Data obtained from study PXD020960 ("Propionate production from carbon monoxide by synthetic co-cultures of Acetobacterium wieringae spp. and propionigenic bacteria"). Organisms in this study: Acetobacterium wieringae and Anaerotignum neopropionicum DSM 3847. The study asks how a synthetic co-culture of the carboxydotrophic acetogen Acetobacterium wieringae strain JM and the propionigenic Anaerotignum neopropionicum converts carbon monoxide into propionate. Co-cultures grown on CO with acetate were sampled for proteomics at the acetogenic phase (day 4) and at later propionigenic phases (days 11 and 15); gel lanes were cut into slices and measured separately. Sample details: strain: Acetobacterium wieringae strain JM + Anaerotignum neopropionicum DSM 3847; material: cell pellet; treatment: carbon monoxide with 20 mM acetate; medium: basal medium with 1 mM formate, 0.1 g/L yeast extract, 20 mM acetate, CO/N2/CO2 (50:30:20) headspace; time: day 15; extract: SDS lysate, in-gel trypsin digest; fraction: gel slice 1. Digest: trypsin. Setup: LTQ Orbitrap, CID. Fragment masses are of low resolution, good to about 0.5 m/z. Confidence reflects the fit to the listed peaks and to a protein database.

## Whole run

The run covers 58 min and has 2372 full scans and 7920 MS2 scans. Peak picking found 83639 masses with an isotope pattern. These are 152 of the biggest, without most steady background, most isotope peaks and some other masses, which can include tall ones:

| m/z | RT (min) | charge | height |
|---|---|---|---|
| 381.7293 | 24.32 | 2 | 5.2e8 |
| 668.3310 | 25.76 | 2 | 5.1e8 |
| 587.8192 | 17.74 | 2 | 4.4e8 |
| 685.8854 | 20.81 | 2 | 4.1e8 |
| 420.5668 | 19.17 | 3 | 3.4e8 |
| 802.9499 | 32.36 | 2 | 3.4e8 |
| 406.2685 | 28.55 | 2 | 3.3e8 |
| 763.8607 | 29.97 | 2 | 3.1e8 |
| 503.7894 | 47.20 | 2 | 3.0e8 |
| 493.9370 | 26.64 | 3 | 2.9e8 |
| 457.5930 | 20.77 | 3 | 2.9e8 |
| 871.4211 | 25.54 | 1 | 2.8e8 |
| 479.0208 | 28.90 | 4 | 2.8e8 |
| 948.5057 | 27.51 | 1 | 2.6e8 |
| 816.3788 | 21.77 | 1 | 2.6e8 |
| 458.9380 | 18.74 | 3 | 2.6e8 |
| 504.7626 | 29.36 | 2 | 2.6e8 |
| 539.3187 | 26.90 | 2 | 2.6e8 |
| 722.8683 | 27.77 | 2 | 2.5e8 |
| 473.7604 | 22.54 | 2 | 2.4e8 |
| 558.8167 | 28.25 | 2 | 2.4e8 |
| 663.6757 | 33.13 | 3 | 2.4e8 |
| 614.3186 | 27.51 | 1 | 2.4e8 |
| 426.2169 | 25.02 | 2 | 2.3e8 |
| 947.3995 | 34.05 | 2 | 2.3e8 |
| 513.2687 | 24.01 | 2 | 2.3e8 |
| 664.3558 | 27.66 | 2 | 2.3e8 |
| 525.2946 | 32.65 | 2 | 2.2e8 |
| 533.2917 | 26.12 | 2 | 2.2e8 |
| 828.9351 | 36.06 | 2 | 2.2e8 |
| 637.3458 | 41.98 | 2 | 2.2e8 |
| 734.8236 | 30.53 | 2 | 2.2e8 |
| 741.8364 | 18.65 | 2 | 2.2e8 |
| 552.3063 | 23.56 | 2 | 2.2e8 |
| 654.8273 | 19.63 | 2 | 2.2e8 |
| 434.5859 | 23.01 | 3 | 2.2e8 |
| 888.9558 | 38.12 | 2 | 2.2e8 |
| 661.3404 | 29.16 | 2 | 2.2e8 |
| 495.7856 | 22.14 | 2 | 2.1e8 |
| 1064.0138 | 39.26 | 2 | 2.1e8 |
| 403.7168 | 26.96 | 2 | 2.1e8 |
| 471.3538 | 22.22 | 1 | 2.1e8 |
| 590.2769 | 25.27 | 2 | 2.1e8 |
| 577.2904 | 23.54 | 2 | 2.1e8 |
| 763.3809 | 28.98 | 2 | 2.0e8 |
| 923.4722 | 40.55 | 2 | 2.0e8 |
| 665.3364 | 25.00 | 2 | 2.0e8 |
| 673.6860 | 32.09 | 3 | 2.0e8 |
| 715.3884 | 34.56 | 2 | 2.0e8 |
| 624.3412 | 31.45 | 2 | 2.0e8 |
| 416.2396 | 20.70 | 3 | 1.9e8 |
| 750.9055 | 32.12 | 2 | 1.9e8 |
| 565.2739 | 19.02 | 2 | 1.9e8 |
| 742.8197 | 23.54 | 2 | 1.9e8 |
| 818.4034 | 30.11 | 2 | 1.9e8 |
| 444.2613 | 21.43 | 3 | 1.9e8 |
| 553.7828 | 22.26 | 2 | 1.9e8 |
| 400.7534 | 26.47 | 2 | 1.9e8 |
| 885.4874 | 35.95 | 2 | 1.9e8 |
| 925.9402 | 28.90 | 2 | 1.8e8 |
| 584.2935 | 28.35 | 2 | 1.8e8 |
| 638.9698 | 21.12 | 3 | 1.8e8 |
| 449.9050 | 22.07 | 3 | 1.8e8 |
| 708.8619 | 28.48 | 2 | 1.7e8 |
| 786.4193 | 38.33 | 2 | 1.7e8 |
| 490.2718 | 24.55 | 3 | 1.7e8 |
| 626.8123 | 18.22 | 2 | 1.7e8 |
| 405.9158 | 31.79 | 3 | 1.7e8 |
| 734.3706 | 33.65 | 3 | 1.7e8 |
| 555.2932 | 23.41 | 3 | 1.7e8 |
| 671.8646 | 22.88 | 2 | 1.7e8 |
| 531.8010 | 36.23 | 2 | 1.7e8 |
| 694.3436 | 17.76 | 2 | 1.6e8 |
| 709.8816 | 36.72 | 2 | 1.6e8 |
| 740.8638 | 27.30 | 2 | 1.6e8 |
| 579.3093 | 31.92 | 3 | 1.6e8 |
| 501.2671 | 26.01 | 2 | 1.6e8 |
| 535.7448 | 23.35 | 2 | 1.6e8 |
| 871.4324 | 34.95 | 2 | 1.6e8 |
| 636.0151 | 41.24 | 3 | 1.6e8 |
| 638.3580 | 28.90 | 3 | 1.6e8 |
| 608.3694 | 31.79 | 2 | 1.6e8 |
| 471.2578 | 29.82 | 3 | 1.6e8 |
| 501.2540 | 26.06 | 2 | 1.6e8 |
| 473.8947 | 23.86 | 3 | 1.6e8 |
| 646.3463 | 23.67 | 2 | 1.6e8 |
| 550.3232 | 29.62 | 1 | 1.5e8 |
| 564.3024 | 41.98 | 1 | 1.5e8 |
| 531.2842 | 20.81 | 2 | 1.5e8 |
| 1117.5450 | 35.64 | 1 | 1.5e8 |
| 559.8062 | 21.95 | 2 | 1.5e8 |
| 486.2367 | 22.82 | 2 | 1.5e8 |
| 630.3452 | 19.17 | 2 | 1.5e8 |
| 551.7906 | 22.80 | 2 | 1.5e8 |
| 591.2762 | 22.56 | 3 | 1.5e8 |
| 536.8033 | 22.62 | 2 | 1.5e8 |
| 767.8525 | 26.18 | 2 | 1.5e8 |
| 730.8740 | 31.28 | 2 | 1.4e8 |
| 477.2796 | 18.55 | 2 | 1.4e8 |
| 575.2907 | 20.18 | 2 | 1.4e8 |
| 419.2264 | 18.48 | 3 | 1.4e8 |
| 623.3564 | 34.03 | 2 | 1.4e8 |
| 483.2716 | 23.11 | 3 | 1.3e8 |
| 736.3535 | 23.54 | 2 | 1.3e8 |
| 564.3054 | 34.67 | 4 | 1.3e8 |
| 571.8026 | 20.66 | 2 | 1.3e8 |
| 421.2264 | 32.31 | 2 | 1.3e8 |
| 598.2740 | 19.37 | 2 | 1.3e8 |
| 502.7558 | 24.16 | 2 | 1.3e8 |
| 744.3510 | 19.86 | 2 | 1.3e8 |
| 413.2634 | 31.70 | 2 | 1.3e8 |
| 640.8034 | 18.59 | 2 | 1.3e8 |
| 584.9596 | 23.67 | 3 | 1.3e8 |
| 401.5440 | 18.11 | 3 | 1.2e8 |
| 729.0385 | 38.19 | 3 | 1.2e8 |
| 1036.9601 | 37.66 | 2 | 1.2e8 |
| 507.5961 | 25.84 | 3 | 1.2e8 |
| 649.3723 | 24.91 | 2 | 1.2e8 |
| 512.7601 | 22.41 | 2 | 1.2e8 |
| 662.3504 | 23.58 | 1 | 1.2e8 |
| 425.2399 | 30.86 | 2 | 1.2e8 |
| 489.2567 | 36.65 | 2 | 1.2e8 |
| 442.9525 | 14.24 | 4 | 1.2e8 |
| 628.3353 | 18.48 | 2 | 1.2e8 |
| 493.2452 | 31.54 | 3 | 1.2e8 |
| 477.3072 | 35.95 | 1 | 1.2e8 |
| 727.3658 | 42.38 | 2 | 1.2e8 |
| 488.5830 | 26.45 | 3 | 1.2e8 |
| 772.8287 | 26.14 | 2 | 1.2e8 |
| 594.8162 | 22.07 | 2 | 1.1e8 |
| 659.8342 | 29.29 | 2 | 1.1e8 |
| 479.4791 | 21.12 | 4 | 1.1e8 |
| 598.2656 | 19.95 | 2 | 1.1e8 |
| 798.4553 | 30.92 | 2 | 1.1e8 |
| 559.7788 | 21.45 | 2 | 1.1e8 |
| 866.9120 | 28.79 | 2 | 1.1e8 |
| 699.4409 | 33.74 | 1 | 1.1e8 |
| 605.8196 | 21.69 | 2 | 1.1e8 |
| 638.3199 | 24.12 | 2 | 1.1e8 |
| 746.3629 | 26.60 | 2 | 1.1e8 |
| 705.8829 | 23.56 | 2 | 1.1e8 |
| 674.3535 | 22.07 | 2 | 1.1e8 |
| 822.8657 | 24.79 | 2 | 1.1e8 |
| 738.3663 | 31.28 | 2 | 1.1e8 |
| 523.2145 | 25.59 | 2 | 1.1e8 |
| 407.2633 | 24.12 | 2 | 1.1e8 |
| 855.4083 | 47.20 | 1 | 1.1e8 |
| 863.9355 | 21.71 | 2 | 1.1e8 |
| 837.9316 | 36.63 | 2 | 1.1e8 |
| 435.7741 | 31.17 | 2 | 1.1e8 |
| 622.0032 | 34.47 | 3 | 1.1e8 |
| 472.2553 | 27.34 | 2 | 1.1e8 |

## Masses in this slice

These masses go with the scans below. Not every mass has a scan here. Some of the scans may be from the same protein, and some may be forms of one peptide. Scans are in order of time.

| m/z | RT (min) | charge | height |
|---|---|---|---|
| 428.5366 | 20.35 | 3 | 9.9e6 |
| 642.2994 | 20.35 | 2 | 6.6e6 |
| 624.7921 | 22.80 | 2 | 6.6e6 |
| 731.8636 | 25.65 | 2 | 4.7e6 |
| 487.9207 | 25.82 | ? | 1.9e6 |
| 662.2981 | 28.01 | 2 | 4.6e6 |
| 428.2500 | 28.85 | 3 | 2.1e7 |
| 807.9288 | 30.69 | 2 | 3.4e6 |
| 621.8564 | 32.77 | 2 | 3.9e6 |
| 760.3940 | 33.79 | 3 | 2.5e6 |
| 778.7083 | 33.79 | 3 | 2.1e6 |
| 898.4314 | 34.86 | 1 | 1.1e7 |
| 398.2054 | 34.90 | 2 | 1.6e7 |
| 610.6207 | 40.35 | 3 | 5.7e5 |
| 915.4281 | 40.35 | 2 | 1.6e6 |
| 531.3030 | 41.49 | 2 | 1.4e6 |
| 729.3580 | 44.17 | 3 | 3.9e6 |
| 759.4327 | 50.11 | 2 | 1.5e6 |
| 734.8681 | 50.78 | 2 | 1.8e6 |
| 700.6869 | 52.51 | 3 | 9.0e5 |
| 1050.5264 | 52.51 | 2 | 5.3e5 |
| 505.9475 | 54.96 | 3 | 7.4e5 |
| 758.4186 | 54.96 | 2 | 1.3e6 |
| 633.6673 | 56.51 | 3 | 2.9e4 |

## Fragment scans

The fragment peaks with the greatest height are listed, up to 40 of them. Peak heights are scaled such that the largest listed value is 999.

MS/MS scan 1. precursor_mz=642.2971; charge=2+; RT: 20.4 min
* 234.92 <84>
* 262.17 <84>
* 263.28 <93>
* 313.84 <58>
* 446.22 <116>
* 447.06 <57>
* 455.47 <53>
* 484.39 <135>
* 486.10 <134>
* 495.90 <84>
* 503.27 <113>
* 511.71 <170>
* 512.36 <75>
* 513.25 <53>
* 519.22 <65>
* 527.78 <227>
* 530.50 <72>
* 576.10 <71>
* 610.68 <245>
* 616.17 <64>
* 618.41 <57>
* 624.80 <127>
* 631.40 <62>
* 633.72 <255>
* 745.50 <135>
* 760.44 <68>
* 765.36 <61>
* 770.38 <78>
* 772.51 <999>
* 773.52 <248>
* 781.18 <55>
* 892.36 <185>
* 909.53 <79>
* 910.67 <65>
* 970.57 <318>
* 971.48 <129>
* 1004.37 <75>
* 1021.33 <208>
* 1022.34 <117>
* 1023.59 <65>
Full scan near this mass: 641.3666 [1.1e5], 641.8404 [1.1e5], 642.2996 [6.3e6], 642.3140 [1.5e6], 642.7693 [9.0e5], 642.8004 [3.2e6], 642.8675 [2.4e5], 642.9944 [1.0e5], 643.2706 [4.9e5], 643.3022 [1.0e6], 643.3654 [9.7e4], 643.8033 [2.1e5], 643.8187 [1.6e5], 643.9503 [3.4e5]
Assigned peaks: y2 at 262.17; y9²⁺ at 455.47; a4 at 484.39; b4 at 512.36; y5 at 519.22; y6 at 618.41; b7 at 765.36; y8 at 772.51; y8 isotope at 773.52; y9 at 909.53; b10-H2O at 1004.37
Likeliest peptide: MGWHPGVAGESR (90%)

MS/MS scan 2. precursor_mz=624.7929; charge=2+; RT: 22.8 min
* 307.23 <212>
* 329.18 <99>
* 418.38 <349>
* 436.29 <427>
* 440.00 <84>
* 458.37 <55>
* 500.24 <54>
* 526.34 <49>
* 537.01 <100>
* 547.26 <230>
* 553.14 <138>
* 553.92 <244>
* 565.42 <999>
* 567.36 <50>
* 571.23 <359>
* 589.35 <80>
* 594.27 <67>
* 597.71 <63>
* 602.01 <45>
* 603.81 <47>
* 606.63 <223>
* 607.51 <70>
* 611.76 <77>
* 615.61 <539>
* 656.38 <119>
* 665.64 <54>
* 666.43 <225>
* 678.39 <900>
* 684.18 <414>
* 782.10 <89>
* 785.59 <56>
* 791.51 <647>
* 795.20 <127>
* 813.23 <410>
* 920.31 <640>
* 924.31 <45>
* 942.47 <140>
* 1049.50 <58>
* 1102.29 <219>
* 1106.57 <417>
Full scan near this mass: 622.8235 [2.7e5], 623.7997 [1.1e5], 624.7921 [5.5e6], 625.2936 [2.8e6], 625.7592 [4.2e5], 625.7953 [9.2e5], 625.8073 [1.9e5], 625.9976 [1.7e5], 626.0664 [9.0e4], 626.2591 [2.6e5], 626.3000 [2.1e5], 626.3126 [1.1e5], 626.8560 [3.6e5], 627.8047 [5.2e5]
Assigned peaks: y2 at 307.23; b4 at 329.18; y3 at 436.29; b5 at 458.37; y4-H2O at 547.26; y9²⁺ at 553.92; y4 at 565.42; b6 at 571.23; y10²⁺ at 589.35; parent-H2O²⁺ at 615.61; a7 at 656.38; b7-H2O at 666.43; y5 at 678.39; b7 at 684.18; y6 at 791.51; b8 at 813.23; y7 at 920.31; b9-H2O at 924.31; b9 at 942.47; y8 at 1049.50; b10 at 1102.29; y9 at 1106.57
Likeliest peptide: AAGEELLEEC(+57.02)K (99%)

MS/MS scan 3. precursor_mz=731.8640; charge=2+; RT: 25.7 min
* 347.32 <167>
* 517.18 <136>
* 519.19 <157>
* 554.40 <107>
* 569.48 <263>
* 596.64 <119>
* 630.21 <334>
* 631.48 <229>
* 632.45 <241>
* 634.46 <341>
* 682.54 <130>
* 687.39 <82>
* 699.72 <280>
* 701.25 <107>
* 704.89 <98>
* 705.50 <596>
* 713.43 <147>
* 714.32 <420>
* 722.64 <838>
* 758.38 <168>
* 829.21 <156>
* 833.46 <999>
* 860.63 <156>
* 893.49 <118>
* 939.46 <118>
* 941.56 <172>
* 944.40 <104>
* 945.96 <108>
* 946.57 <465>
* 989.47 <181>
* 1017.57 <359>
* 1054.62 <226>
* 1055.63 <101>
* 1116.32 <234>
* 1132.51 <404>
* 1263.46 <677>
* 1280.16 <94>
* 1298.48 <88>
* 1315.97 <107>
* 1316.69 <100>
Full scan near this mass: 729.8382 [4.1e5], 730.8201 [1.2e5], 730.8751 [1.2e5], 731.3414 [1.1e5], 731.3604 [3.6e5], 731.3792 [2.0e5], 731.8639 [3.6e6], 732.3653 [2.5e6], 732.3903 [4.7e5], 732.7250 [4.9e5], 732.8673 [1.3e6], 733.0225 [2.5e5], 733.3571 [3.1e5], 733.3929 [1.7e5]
Assigned peaks: y3 at 347.32; b5 at 517.18; y5 at 519.19; b6 at 630.21; y12²⁺ at 632.45; y6 at 634.46; y7-H2O or y13-H2O²⁺ at 687.39; y7 at 705.50; parent-H2O²⁺ at 722.64; b7 at 758.38; b8 at 829.21; y8 at 833.46; b9 at 944.40; y9 at 946.57; y10 at 1017.57; b11 at 1116.32; y11 at 1132.51; y12 at 1263.46; b13-H2O at 1298.48; b13 at 1316.69
Likeliest peptide: AQMDALQADTASIK (99%)

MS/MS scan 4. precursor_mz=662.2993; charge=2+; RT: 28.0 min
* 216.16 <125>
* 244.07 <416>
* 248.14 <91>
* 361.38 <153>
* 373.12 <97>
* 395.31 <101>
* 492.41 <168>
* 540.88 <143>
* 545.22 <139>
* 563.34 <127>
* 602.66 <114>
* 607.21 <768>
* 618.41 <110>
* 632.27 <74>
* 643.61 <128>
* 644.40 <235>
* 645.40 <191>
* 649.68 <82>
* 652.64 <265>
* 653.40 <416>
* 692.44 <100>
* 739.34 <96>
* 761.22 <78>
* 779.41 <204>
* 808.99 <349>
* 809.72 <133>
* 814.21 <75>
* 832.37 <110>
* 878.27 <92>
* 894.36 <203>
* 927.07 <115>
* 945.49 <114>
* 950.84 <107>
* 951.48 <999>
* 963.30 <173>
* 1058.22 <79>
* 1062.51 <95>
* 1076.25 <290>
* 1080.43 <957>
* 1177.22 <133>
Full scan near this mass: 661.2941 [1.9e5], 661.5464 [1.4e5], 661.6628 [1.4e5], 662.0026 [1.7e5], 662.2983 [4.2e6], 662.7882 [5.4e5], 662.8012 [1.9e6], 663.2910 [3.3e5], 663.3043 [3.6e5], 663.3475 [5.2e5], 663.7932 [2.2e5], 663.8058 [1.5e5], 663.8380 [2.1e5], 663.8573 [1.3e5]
Assigned peaks: a2 at 216.16; b2 at 244.07; y2 at 248.14; y3 at 361.38; b3 at 373.12; y4 at 492.41; y10²⁺ at 540.88; b5 at 545.22; y5 at 563.34; b6 at 632.27; parent-H2O²⁺ at 653.40; y6 at 692.44; b7 at 761.22; y7 at 779.41; b8-H2O at 814.21; b8 at 832.37; y8 at 894.36; y9 at 951.48; b9 at 963.30; b10-H2O at 1058.22; y10-H2O at 1062.51; y10 at 1080.43
Likeliest peptide: GWEGDSEAMLTK (99%)

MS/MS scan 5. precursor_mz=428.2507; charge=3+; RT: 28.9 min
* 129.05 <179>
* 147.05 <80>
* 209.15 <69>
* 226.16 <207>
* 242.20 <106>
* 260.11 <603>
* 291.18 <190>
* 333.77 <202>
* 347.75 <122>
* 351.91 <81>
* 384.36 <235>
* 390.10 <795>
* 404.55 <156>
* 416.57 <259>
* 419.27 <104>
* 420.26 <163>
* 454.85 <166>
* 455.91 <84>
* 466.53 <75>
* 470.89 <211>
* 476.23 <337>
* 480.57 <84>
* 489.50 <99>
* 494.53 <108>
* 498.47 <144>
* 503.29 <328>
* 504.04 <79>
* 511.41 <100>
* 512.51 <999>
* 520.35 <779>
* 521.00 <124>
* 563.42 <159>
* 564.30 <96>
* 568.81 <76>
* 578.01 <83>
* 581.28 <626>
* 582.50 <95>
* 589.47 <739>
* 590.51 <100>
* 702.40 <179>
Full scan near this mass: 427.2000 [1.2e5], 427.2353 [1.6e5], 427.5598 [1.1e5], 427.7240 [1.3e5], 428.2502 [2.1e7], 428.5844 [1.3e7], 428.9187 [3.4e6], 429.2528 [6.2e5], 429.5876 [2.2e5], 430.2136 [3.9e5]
Assigned peaks: y1-H2O at 129.05; y1 at 147.05; y2-H2O at 242.20; y2 at 260.11; b5²⁺ at 291.18; b6²⁺ at 347.75; y6²⁺ at 351.91; y10³⁺ at 390.10; b7²⁺ at 404.55; y7²⁺ at 420.26; y8²⁺ at 470.89; y4 at 476.23; b9-H2O²⁺ at 503.29; y9-H2O²⁺ at 511.41; b9²⁺ at 512.51; y9²⁺ at 520.35; b10²⁺ at 568.81; b5 at 581.28; y5 at 589.47; y5 isotope at 590.51; y6 at 702.40
Likeliest peptide: DKVTHILSELK (99%)

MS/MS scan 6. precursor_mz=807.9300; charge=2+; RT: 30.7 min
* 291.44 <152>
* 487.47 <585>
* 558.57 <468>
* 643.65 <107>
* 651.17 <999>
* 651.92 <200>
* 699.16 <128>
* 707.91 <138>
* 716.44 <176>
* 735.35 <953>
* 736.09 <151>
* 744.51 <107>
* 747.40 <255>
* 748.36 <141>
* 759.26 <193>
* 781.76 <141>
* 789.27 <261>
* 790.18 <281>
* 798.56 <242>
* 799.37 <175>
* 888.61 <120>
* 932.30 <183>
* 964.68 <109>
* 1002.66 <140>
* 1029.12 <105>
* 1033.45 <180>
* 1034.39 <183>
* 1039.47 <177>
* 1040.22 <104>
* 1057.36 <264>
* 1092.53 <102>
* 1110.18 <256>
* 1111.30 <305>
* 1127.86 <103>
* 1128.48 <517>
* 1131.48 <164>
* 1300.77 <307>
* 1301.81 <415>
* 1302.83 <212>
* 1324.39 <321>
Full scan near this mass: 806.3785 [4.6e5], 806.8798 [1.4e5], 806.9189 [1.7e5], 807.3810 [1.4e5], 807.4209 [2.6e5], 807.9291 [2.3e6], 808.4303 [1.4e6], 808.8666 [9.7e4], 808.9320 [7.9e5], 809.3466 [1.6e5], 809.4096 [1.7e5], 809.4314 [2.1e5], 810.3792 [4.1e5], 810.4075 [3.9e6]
Assigned peaks: y5 at 487.47; y6 at 558.57; y14²⁺ at 707.91; y7 at 744.51; y9 at 888.61; y10 at 1002.66; b10-H2O at 1039.47; b10 at 1057.36; b11 at 1128.48; y11 at 1131.48; b13 at 1324.39
Likeliest peptide: TVAVIENGSWAPVSGK (99%)

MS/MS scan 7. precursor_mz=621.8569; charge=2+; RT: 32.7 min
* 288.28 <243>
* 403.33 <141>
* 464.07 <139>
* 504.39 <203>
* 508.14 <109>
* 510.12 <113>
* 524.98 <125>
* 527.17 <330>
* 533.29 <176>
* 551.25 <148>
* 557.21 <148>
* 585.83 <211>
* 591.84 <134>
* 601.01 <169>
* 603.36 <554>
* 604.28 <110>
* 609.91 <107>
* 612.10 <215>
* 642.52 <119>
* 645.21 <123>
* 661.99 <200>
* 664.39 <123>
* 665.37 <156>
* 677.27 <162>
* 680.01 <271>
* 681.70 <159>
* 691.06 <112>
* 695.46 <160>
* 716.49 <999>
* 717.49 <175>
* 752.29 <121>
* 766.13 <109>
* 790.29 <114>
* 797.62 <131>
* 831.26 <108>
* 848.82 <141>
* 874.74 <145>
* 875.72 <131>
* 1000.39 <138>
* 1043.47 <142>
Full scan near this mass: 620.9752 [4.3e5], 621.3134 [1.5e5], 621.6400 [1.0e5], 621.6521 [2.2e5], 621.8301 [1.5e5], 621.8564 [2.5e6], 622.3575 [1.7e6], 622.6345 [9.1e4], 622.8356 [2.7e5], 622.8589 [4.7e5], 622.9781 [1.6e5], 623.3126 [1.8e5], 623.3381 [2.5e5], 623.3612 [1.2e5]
Assigned peaks: y2 at 288.28; y3 at 403.33; y4 at 504.39; b5 at 527.17; y5 at 603.36; y5 isotope at 604.28; y6 at 716.49; y6 isotope at 717.49
Likeliest peptide: IEANVIVTDLR (99%)

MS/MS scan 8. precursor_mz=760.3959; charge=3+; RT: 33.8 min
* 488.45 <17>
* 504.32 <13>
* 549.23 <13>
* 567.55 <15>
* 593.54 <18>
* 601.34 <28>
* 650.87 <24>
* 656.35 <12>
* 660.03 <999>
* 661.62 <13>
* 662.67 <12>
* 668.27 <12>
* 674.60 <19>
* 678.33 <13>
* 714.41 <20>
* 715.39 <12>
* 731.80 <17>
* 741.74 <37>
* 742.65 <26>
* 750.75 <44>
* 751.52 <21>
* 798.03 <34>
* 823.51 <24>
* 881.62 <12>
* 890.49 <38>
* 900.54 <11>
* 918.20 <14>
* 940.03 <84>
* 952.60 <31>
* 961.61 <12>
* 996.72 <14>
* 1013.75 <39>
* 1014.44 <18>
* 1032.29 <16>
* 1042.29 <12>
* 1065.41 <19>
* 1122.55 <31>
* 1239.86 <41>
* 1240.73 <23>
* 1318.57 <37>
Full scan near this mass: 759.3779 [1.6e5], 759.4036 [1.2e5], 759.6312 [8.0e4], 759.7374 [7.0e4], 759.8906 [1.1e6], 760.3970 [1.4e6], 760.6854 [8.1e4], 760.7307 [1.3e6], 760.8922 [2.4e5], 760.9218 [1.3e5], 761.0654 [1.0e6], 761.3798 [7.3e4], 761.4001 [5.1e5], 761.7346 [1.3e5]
Assigned peaks: y19²⁺ at 890.49; y20²⁺ at 940.03
Likeliest peptide: TDAIVNAANTSLLGGGGVDGAIHR (90%)

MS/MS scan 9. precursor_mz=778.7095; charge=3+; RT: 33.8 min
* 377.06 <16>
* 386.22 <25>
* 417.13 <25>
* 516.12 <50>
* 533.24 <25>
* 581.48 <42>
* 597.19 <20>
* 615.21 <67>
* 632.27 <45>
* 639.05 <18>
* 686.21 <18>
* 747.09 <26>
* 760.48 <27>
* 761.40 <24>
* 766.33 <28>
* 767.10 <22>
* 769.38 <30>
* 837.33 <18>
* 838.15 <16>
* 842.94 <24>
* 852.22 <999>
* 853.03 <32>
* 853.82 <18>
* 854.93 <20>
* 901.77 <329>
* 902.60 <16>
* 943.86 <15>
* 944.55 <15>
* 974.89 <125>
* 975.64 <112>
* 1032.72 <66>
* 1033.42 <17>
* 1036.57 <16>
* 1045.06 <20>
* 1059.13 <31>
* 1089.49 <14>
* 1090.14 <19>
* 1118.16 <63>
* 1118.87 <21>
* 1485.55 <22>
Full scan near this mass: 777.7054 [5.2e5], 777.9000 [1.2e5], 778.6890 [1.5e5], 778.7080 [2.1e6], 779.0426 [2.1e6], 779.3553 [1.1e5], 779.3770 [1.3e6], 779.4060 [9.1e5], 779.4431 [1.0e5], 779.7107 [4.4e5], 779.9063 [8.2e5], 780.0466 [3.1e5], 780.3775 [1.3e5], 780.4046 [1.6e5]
Assigned peaks: y10²⁺ at 581.48; b6-NH3 at 615.21; b6 at 632.27; y13²⁺ at 747.09; y15-H2O²⁺ at 842.94; y15²⁺ at 852.22; y16²⁺ or b16²⁺ at 901.77; y17²⁺ at 974.89; b19²⁺ at 1059.13; y20²⁺ at 1118.16
Likeliest peptide: VGNDFVPLTDDERETLEADAK (99%)

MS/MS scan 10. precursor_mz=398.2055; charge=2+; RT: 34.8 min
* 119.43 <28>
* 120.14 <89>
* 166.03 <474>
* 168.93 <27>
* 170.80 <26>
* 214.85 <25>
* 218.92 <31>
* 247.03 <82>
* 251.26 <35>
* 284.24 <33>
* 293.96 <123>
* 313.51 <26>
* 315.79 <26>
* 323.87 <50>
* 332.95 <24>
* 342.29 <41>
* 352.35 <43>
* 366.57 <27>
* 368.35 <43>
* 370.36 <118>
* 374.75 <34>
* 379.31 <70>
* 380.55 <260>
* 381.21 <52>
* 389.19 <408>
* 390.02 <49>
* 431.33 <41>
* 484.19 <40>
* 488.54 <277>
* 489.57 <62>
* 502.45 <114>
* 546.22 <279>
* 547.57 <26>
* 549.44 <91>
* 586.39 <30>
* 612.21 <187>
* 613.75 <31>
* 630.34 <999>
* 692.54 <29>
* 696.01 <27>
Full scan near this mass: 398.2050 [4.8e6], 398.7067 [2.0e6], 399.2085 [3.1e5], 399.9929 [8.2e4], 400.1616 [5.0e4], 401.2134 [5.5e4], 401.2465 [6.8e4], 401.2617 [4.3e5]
Assigned peaks: no assignments
Likeliest peptide: no confident match

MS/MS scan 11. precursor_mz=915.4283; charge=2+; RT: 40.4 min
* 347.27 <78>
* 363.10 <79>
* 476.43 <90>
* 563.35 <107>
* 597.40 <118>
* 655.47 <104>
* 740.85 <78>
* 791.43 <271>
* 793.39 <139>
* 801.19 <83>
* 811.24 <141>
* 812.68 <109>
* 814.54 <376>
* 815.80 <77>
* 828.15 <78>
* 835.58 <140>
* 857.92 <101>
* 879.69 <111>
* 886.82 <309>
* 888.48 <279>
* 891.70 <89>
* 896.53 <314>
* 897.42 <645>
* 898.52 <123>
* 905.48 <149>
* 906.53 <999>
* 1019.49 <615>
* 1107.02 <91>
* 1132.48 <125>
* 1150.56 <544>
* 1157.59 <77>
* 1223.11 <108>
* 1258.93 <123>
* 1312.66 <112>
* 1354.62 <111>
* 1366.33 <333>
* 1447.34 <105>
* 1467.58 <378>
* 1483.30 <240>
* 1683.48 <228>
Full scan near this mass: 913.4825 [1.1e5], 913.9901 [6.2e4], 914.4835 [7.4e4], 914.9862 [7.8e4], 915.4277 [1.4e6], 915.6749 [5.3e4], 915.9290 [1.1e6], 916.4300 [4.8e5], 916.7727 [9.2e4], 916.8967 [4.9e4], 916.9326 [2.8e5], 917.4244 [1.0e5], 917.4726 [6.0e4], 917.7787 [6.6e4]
Assigned peaks: y3 at 347.27; b4 at 363.10; y4 at 476.43; y7 at 791.43; b8-H2O at 793.39; b8 at 811.24; y14²⁺ at 815.80; y15-H2O²⁺ at 835.58; y16²⁺ at 879.69; y8-H2O at 888.48; y9 at 1019.49; y10-H2O at 1132.48; y10 at 1150.56; b13 at 1354.62; y12 at 1366.33; y13 at 1467.58; b16 at 1683.48
Likeliest peptide: AAGYTSEMIDDSLESLK (99%)

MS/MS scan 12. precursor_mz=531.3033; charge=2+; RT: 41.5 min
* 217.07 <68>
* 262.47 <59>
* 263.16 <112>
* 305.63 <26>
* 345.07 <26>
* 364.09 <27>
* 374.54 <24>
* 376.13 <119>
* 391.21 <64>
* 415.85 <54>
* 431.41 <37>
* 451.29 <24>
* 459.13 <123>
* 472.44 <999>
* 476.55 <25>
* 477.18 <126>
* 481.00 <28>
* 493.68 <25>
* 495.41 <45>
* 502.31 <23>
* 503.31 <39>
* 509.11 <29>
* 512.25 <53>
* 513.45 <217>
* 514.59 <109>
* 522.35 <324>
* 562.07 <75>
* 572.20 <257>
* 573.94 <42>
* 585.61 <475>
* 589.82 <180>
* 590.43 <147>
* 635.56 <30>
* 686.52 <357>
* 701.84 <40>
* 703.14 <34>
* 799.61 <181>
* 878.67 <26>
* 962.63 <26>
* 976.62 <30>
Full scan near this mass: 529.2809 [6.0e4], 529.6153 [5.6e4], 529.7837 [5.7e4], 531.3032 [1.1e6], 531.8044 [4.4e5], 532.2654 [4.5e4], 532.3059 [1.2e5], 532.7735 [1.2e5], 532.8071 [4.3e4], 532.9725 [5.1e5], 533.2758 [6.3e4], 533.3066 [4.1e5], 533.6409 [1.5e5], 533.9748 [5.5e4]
Assigned peaks: b2 at 263.16; b3 at 376.13; b4-H2O at 459.13; y4 at 472.44; b4 at 477.18; parent-H2O²⁺ at 522.35; y5 at 585.61; b5 at 590.43; y6 at 686.52; y7 at 799.61
Likeliest peptide: FDLTLPLSR (99%)

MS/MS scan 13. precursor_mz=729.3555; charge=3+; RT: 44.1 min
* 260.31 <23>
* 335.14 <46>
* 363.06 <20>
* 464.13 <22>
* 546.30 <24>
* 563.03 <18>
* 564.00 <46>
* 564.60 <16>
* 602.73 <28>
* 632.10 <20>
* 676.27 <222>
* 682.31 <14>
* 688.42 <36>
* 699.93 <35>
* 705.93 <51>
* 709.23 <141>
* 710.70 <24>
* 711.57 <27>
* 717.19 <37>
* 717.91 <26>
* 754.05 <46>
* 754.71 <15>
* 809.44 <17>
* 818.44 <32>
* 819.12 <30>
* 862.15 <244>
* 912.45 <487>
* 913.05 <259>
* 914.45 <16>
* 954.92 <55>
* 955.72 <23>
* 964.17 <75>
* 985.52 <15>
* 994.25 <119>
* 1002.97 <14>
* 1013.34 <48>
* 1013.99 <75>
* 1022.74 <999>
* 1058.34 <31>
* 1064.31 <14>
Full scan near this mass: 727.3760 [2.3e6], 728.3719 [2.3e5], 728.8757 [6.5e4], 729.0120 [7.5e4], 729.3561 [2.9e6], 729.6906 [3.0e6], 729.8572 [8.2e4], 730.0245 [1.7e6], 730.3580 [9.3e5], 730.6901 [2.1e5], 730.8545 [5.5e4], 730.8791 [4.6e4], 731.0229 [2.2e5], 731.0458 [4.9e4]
Assigned peaks: y2 at 260.31; a4 at 335.14; b4 at 363.06; b5 at 464.13; y11²⁺ at 632.10; y18-H2O³⁺ at 676.27; y12²⁺ at 688.42; y13²⁺ at 754.05; y14²⁺ at 818.44; y15²⁺ at 862.15; y16²⁺ at 912.45; b18-H2O²⁺ at 954.92; b18²⁺ at 964.17; y17²⁺ at 994.25; y18²⁺ at 1022.74; y19²⁺ at 1058.34
Likeliest peptide: AAGYTSEMIDDSLESLKDIK (99%)

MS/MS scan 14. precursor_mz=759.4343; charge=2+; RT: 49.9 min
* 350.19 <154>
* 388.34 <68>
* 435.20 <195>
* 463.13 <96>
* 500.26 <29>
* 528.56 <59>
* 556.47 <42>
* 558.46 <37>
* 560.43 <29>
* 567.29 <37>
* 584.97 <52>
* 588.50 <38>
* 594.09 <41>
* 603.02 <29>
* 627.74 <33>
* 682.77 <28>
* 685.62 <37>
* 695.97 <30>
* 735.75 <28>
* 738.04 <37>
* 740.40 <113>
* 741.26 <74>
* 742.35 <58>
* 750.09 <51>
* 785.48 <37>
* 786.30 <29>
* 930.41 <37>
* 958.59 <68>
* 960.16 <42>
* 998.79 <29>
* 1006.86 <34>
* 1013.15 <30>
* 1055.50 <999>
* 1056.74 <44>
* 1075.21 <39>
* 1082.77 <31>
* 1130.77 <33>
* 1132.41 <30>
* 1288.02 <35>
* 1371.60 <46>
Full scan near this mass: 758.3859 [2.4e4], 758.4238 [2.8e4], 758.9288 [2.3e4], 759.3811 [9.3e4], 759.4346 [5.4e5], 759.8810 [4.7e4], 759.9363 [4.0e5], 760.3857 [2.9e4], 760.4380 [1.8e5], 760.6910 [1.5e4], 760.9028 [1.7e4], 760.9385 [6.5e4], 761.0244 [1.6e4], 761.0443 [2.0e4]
Assigned peaks: b3 at 350.19; y3 at 388.34; a4 at 435.20; b4 at 463.13; y11²⁺ at 584.97; y5 at 588.50; b9 at 930.41; y9 at 958.59; y10 at 1055.50; b13 at 1371.60
Likeliest peptide: YADIPGSLISILQK (90%)

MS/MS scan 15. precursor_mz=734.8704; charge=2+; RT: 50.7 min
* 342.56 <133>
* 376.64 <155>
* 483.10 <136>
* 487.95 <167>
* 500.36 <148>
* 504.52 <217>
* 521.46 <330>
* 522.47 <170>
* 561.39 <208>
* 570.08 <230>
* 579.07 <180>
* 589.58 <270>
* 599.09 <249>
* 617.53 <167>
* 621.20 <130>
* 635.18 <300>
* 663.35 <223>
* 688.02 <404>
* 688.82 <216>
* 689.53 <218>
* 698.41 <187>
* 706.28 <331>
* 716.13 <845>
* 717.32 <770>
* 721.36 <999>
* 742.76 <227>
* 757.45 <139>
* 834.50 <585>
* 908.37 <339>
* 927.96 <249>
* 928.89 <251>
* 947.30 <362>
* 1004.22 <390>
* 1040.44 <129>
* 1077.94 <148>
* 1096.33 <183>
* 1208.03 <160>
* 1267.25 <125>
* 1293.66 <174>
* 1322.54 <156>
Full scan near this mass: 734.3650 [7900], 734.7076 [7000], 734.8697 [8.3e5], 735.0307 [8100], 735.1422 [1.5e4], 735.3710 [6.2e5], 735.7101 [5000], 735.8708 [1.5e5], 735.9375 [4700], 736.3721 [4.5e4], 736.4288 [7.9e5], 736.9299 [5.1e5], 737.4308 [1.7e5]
Assigned peaks: y4 at 504.52; y5 at 561.39; b6 at 635.18; y6 at 721.36; y7 at 834.50; b8 at 908.37; y8 or b9-H2O at 947.30; y9 at 1004.22; b10 at 1096.33; b12 at 1322.54
Likeliest peptide: SDFDGLIC(+57.02)GMLLK (90%)

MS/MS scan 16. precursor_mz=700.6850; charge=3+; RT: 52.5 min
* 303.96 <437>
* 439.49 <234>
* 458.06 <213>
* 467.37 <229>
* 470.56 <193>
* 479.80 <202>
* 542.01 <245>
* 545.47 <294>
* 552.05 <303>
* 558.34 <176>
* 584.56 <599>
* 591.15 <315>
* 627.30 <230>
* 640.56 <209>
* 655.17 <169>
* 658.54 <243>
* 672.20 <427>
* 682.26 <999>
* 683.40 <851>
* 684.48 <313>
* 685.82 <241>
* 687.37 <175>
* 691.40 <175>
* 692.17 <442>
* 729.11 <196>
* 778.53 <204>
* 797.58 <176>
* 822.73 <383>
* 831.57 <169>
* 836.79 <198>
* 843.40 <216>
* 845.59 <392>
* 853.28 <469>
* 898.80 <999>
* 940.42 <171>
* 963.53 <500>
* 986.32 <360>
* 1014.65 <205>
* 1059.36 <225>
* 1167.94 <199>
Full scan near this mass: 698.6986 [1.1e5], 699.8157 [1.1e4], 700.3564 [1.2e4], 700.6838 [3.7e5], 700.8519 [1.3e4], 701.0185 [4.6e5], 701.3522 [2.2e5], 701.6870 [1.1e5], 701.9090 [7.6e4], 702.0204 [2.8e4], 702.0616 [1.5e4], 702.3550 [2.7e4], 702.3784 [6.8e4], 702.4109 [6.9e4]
Assigned peaks: y2 at 303.96; y6 at 687.37; b15²⁺ at 778.53; b17²⁺ at 898.80; b18²⁺ at 963.53; b9 at 986.32
Likeliest peptide: NVDMDAQLVAENIAAQLER (90%)

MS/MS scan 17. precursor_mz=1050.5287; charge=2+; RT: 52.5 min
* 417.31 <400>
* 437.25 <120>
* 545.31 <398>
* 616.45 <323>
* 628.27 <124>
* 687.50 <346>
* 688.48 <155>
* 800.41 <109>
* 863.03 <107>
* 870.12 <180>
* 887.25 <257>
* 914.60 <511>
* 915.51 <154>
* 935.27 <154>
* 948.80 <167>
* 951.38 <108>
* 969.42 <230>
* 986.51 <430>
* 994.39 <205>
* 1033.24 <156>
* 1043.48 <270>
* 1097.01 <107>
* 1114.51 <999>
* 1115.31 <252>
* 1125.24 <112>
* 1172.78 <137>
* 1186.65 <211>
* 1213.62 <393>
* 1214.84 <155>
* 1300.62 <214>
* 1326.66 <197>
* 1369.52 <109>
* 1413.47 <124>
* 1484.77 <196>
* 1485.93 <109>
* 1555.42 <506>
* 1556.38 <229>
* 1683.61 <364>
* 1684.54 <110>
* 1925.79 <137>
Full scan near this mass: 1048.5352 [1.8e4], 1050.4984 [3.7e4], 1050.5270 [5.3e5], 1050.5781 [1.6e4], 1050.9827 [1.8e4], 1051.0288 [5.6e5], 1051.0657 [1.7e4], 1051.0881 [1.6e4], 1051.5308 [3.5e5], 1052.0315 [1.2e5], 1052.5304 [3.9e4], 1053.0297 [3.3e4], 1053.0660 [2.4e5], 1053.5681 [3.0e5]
Assigned peaks: y3 at 417.31; y4 at 545.31; y5 at 616.45; b6-H2O at 628.27; y6 at 687.50; y6 isotope at 688.48; y7 at 800.41; b8 at 887.25; y8 at 914.60; y8 isotope at 915.51; y17-H2O²⁺ at 935.27; b9-NH3 at 969.42; b9 at 986.51; y9 at 1043.48; y10 at 1114.51; b11 at 1186.65; y11 at 1213.62; b12 at 1300.62; y12 at 1326.66; b13 at 1413.47; b14 at 1484.77; b14 isotope at 1485.93; b16 at 1683.61; b16 isotope at 1684.54; b18 at 1925.79
Likeliest peptide: NVDMDAQLVAENIAAQLER (99%)

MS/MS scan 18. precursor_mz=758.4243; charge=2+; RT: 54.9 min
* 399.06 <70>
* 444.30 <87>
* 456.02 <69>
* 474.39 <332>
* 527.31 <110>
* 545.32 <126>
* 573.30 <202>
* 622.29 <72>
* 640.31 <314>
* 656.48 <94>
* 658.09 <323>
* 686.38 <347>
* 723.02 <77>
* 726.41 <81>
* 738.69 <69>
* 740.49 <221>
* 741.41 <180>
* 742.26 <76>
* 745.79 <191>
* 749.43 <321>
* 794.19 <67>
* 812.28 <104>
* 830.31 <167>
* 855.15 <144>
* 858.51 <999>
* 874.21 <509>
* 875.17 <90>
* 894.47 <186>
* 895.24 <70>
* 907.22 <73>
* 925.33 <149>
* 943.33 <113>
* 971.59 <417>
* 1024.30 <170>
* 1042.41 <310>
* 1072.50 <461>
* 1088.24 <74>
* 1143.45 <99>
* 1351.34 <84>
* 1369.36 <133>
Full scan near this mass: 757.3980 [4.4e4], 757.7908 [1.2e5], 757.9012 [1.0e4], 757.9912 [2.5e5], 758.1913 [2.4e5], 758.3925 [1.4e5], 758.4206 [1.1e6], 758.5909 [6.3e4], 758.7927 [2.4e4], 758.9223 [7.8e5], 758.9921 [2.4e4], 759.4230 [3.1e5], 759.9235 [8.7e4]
Assigned peaks: b5 at 444.30; y4-H2O at 456.02; y4 at 474.39; b6-H2O at 527.31; b6 at 545.32; y5 at 573.30; b7-H2O at 640.31; y13-H2O²⁺ at 656.48; b7 at 658.09; y6 at 686.38; y14²⁺ at 723.02; y7-NH3 at 740.49; parent-H2O²⁺ at 749.43; b9-H2O at 812.28; b9 at 830.31; y8 at 858.51; b10-H2O at 925.33; b10 at 943.33; y9 at 971.59; b11-H2O at 1024.30; b11 at 1042.41; y10 at 1072.50; y11 at 1143.45
Likeliest peptide: ADADATITAIVDVLK (90%)

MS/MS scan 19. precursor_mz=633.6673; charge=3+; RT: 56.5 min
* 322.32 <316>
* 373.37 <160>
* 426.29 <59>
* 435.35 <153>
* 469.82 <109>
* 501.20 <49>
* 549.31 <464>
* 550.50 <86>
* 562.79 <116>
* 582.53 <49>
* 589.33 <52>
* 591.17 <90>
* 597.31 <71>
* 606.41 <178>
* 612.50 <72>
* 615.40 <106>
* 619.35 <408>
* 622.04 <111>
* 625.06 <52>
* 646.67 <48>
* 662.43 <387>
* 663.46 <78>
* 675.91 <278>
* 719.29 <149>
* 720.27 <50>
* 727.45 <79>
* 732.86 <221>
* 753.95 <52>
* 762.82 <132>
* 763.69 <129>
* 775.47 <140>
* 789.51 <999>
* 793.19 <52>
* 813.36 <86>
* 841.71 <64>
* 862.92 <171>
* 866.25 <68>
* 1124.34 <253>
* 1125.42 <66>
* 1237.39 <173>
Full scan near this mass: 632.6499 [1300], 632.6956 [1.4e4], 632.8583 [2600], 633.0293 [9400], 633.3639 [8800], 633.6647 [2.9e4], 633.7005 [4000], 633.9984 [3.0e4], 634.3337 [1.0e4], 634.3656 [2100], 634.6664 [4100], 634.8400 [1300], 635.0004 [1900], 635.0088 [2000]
Assigned peaks: y2 at 322.32; y3 at 435.35; y4 at 549.31; y4 isotope at 550.50; b9²⁺ at 562.79; b5-NH3 at 589.33; y9²⁺ at 591.17; b5 at 606.41; b10²⁺ at 619.35; y5 at 662.43; y5 isotope at 663.46; b11²⁺ at 675.91; b6 at 719.29; b6 isotope at 720.27; b12²⁺ at 732.86; y6 at 775.47; b13²⁺ at 789.51; y12²⁺ at 793.19; b14²⁺ at 862.92; b7 at 866.25; b9 at 1124.34; b9 isotope at 1125.42; b10 at 1237.39
Likeliest peptide: ISNYQLM(+15.99)EELINLFR (90%)

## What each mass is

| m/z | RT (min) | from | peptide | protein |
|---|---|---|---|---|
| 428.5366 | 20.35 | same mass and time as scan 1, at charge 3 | MGWHPGVAGESR | Exopolyphosphatase (A0ABY6H9Q2) |
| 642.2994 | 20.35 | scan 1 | MGWHPGVAGESR | Exopolyphosphatase (A0ABY6H9Q2) |
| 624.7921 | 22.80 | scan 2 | AAGEELLEEC(+57.02)K | ymdB |
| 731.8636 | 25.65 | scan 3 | AQMDALQADTASIK | Copper amine oxidase-like N-terminal domain-containing protein (A0A136WDV8) |
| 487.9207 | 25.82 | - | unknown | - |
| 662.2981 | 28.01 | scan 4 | GWEGDSEAMLTK | Copper amine oxidase-like N-terminal domain-containing protein (A0A136WDV8) |
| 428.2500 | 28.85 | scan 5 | DKVTHILSELK | nuoE |
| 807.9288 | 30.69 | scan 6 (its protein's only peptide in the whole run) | TVAVIENGSWAPVSGK | fprA (rests on one peptide) |
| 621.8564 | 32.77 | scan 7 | IEANVIVTDLR | Exopolyphosphatase (A0ABY6H9Q2) |
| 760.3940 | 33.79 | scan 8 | TDAIVNAANTSLLGGGGVDGAIHR | ymdB |
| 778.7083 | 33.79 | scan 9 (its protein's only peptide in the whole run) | VGNDFVPLTDDERETLEADAK | Aldo/keto reductase (A0A5D0WP76) (rests on one peptide) |
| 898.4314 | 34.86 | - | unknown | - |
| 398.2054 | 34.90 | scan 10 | unknown | - |
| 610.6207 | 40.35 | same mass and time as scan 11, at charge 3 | AAGYTSEMIDDSLESLK | Copper amine oxidase-like N-terminal domain-containing protein (A0A136WDV8) |
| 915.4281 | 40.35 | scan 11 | AAGYTSEMIDDSLESLK | Copper amine oxidase-like N-terminal domain-containing protein (A0A136WDV8) |
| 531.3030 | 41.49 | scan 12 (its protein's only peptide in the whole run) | FDLTLPLSR | hisS (rests on one peptide) |
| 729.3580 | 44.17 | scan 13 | AAGYTSEMIDDSLESLKDIK | Copper amine oxidase-like N-terminal domain-containing protein (A0A136WDV8) |
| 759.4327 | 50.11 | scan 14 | YADIPGSLISILQK | nuoE |
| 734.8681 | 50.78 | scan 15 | SDFDGLIC(+57.02)GMLLK | Exopolyphosphatase (A0ABY6H9Q2) |
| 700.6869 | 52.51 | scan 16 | NVDMDAQLVAENIAAQLER | rpsC |
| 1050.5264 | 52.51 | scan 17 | NVDMDAQLVAENIAAQLER | rpsC |
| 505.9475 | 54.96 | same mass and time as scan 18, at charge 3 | ADADATITAIVDVLK | Exopolyphosphatase (A0ABY6H9Q2) |
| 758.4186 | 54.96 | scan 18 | ADADATITAIVDVLK | Exopolyphosphatase (A0ABY6H9Q2) |
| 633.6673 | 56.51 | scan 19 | ISNYQLM(+15.99)EELINLFR | Exopolyphosphatase (A0ABY6H9Q2) |

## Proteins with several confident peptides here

- Scans 1, 7, 15, 18 and 19: 5 peptides of Exopolyphosphatase (LNN31_10490, A0ABY6H9Q2, Acetobacterium wieringae). These scans cover residues 7-19, 71-82, 151-165, 202-212 and 287-301 of its 303 residues.
- Scans 2 and 8: 2 peptides of O-acetyl-ADP-ribose deacetylase (ymdB, A0A136WIT6, Anaerotignum neopropionicum). These scans cover residues 16-50 of its 175 residues.
- Scans 3, 4, 11 and 13: 4 peptides of Copper amine oxidase-like N-terminal domain-containing protein (CLNEO_20600, A0A136WDV8, Anaerotignum neopropionicum). These scans cover residues 67-86, 285-298 and 402-413 of its 512 residues.
- Scans 5 and 14: 2 peptides of NADH-quinone oxidoreductase subunit NuoE (nuoE, A0A5D0WW59, Acetobacterium wieringae). These scans cover residues 34-47 and 161-171 of its 185 residues.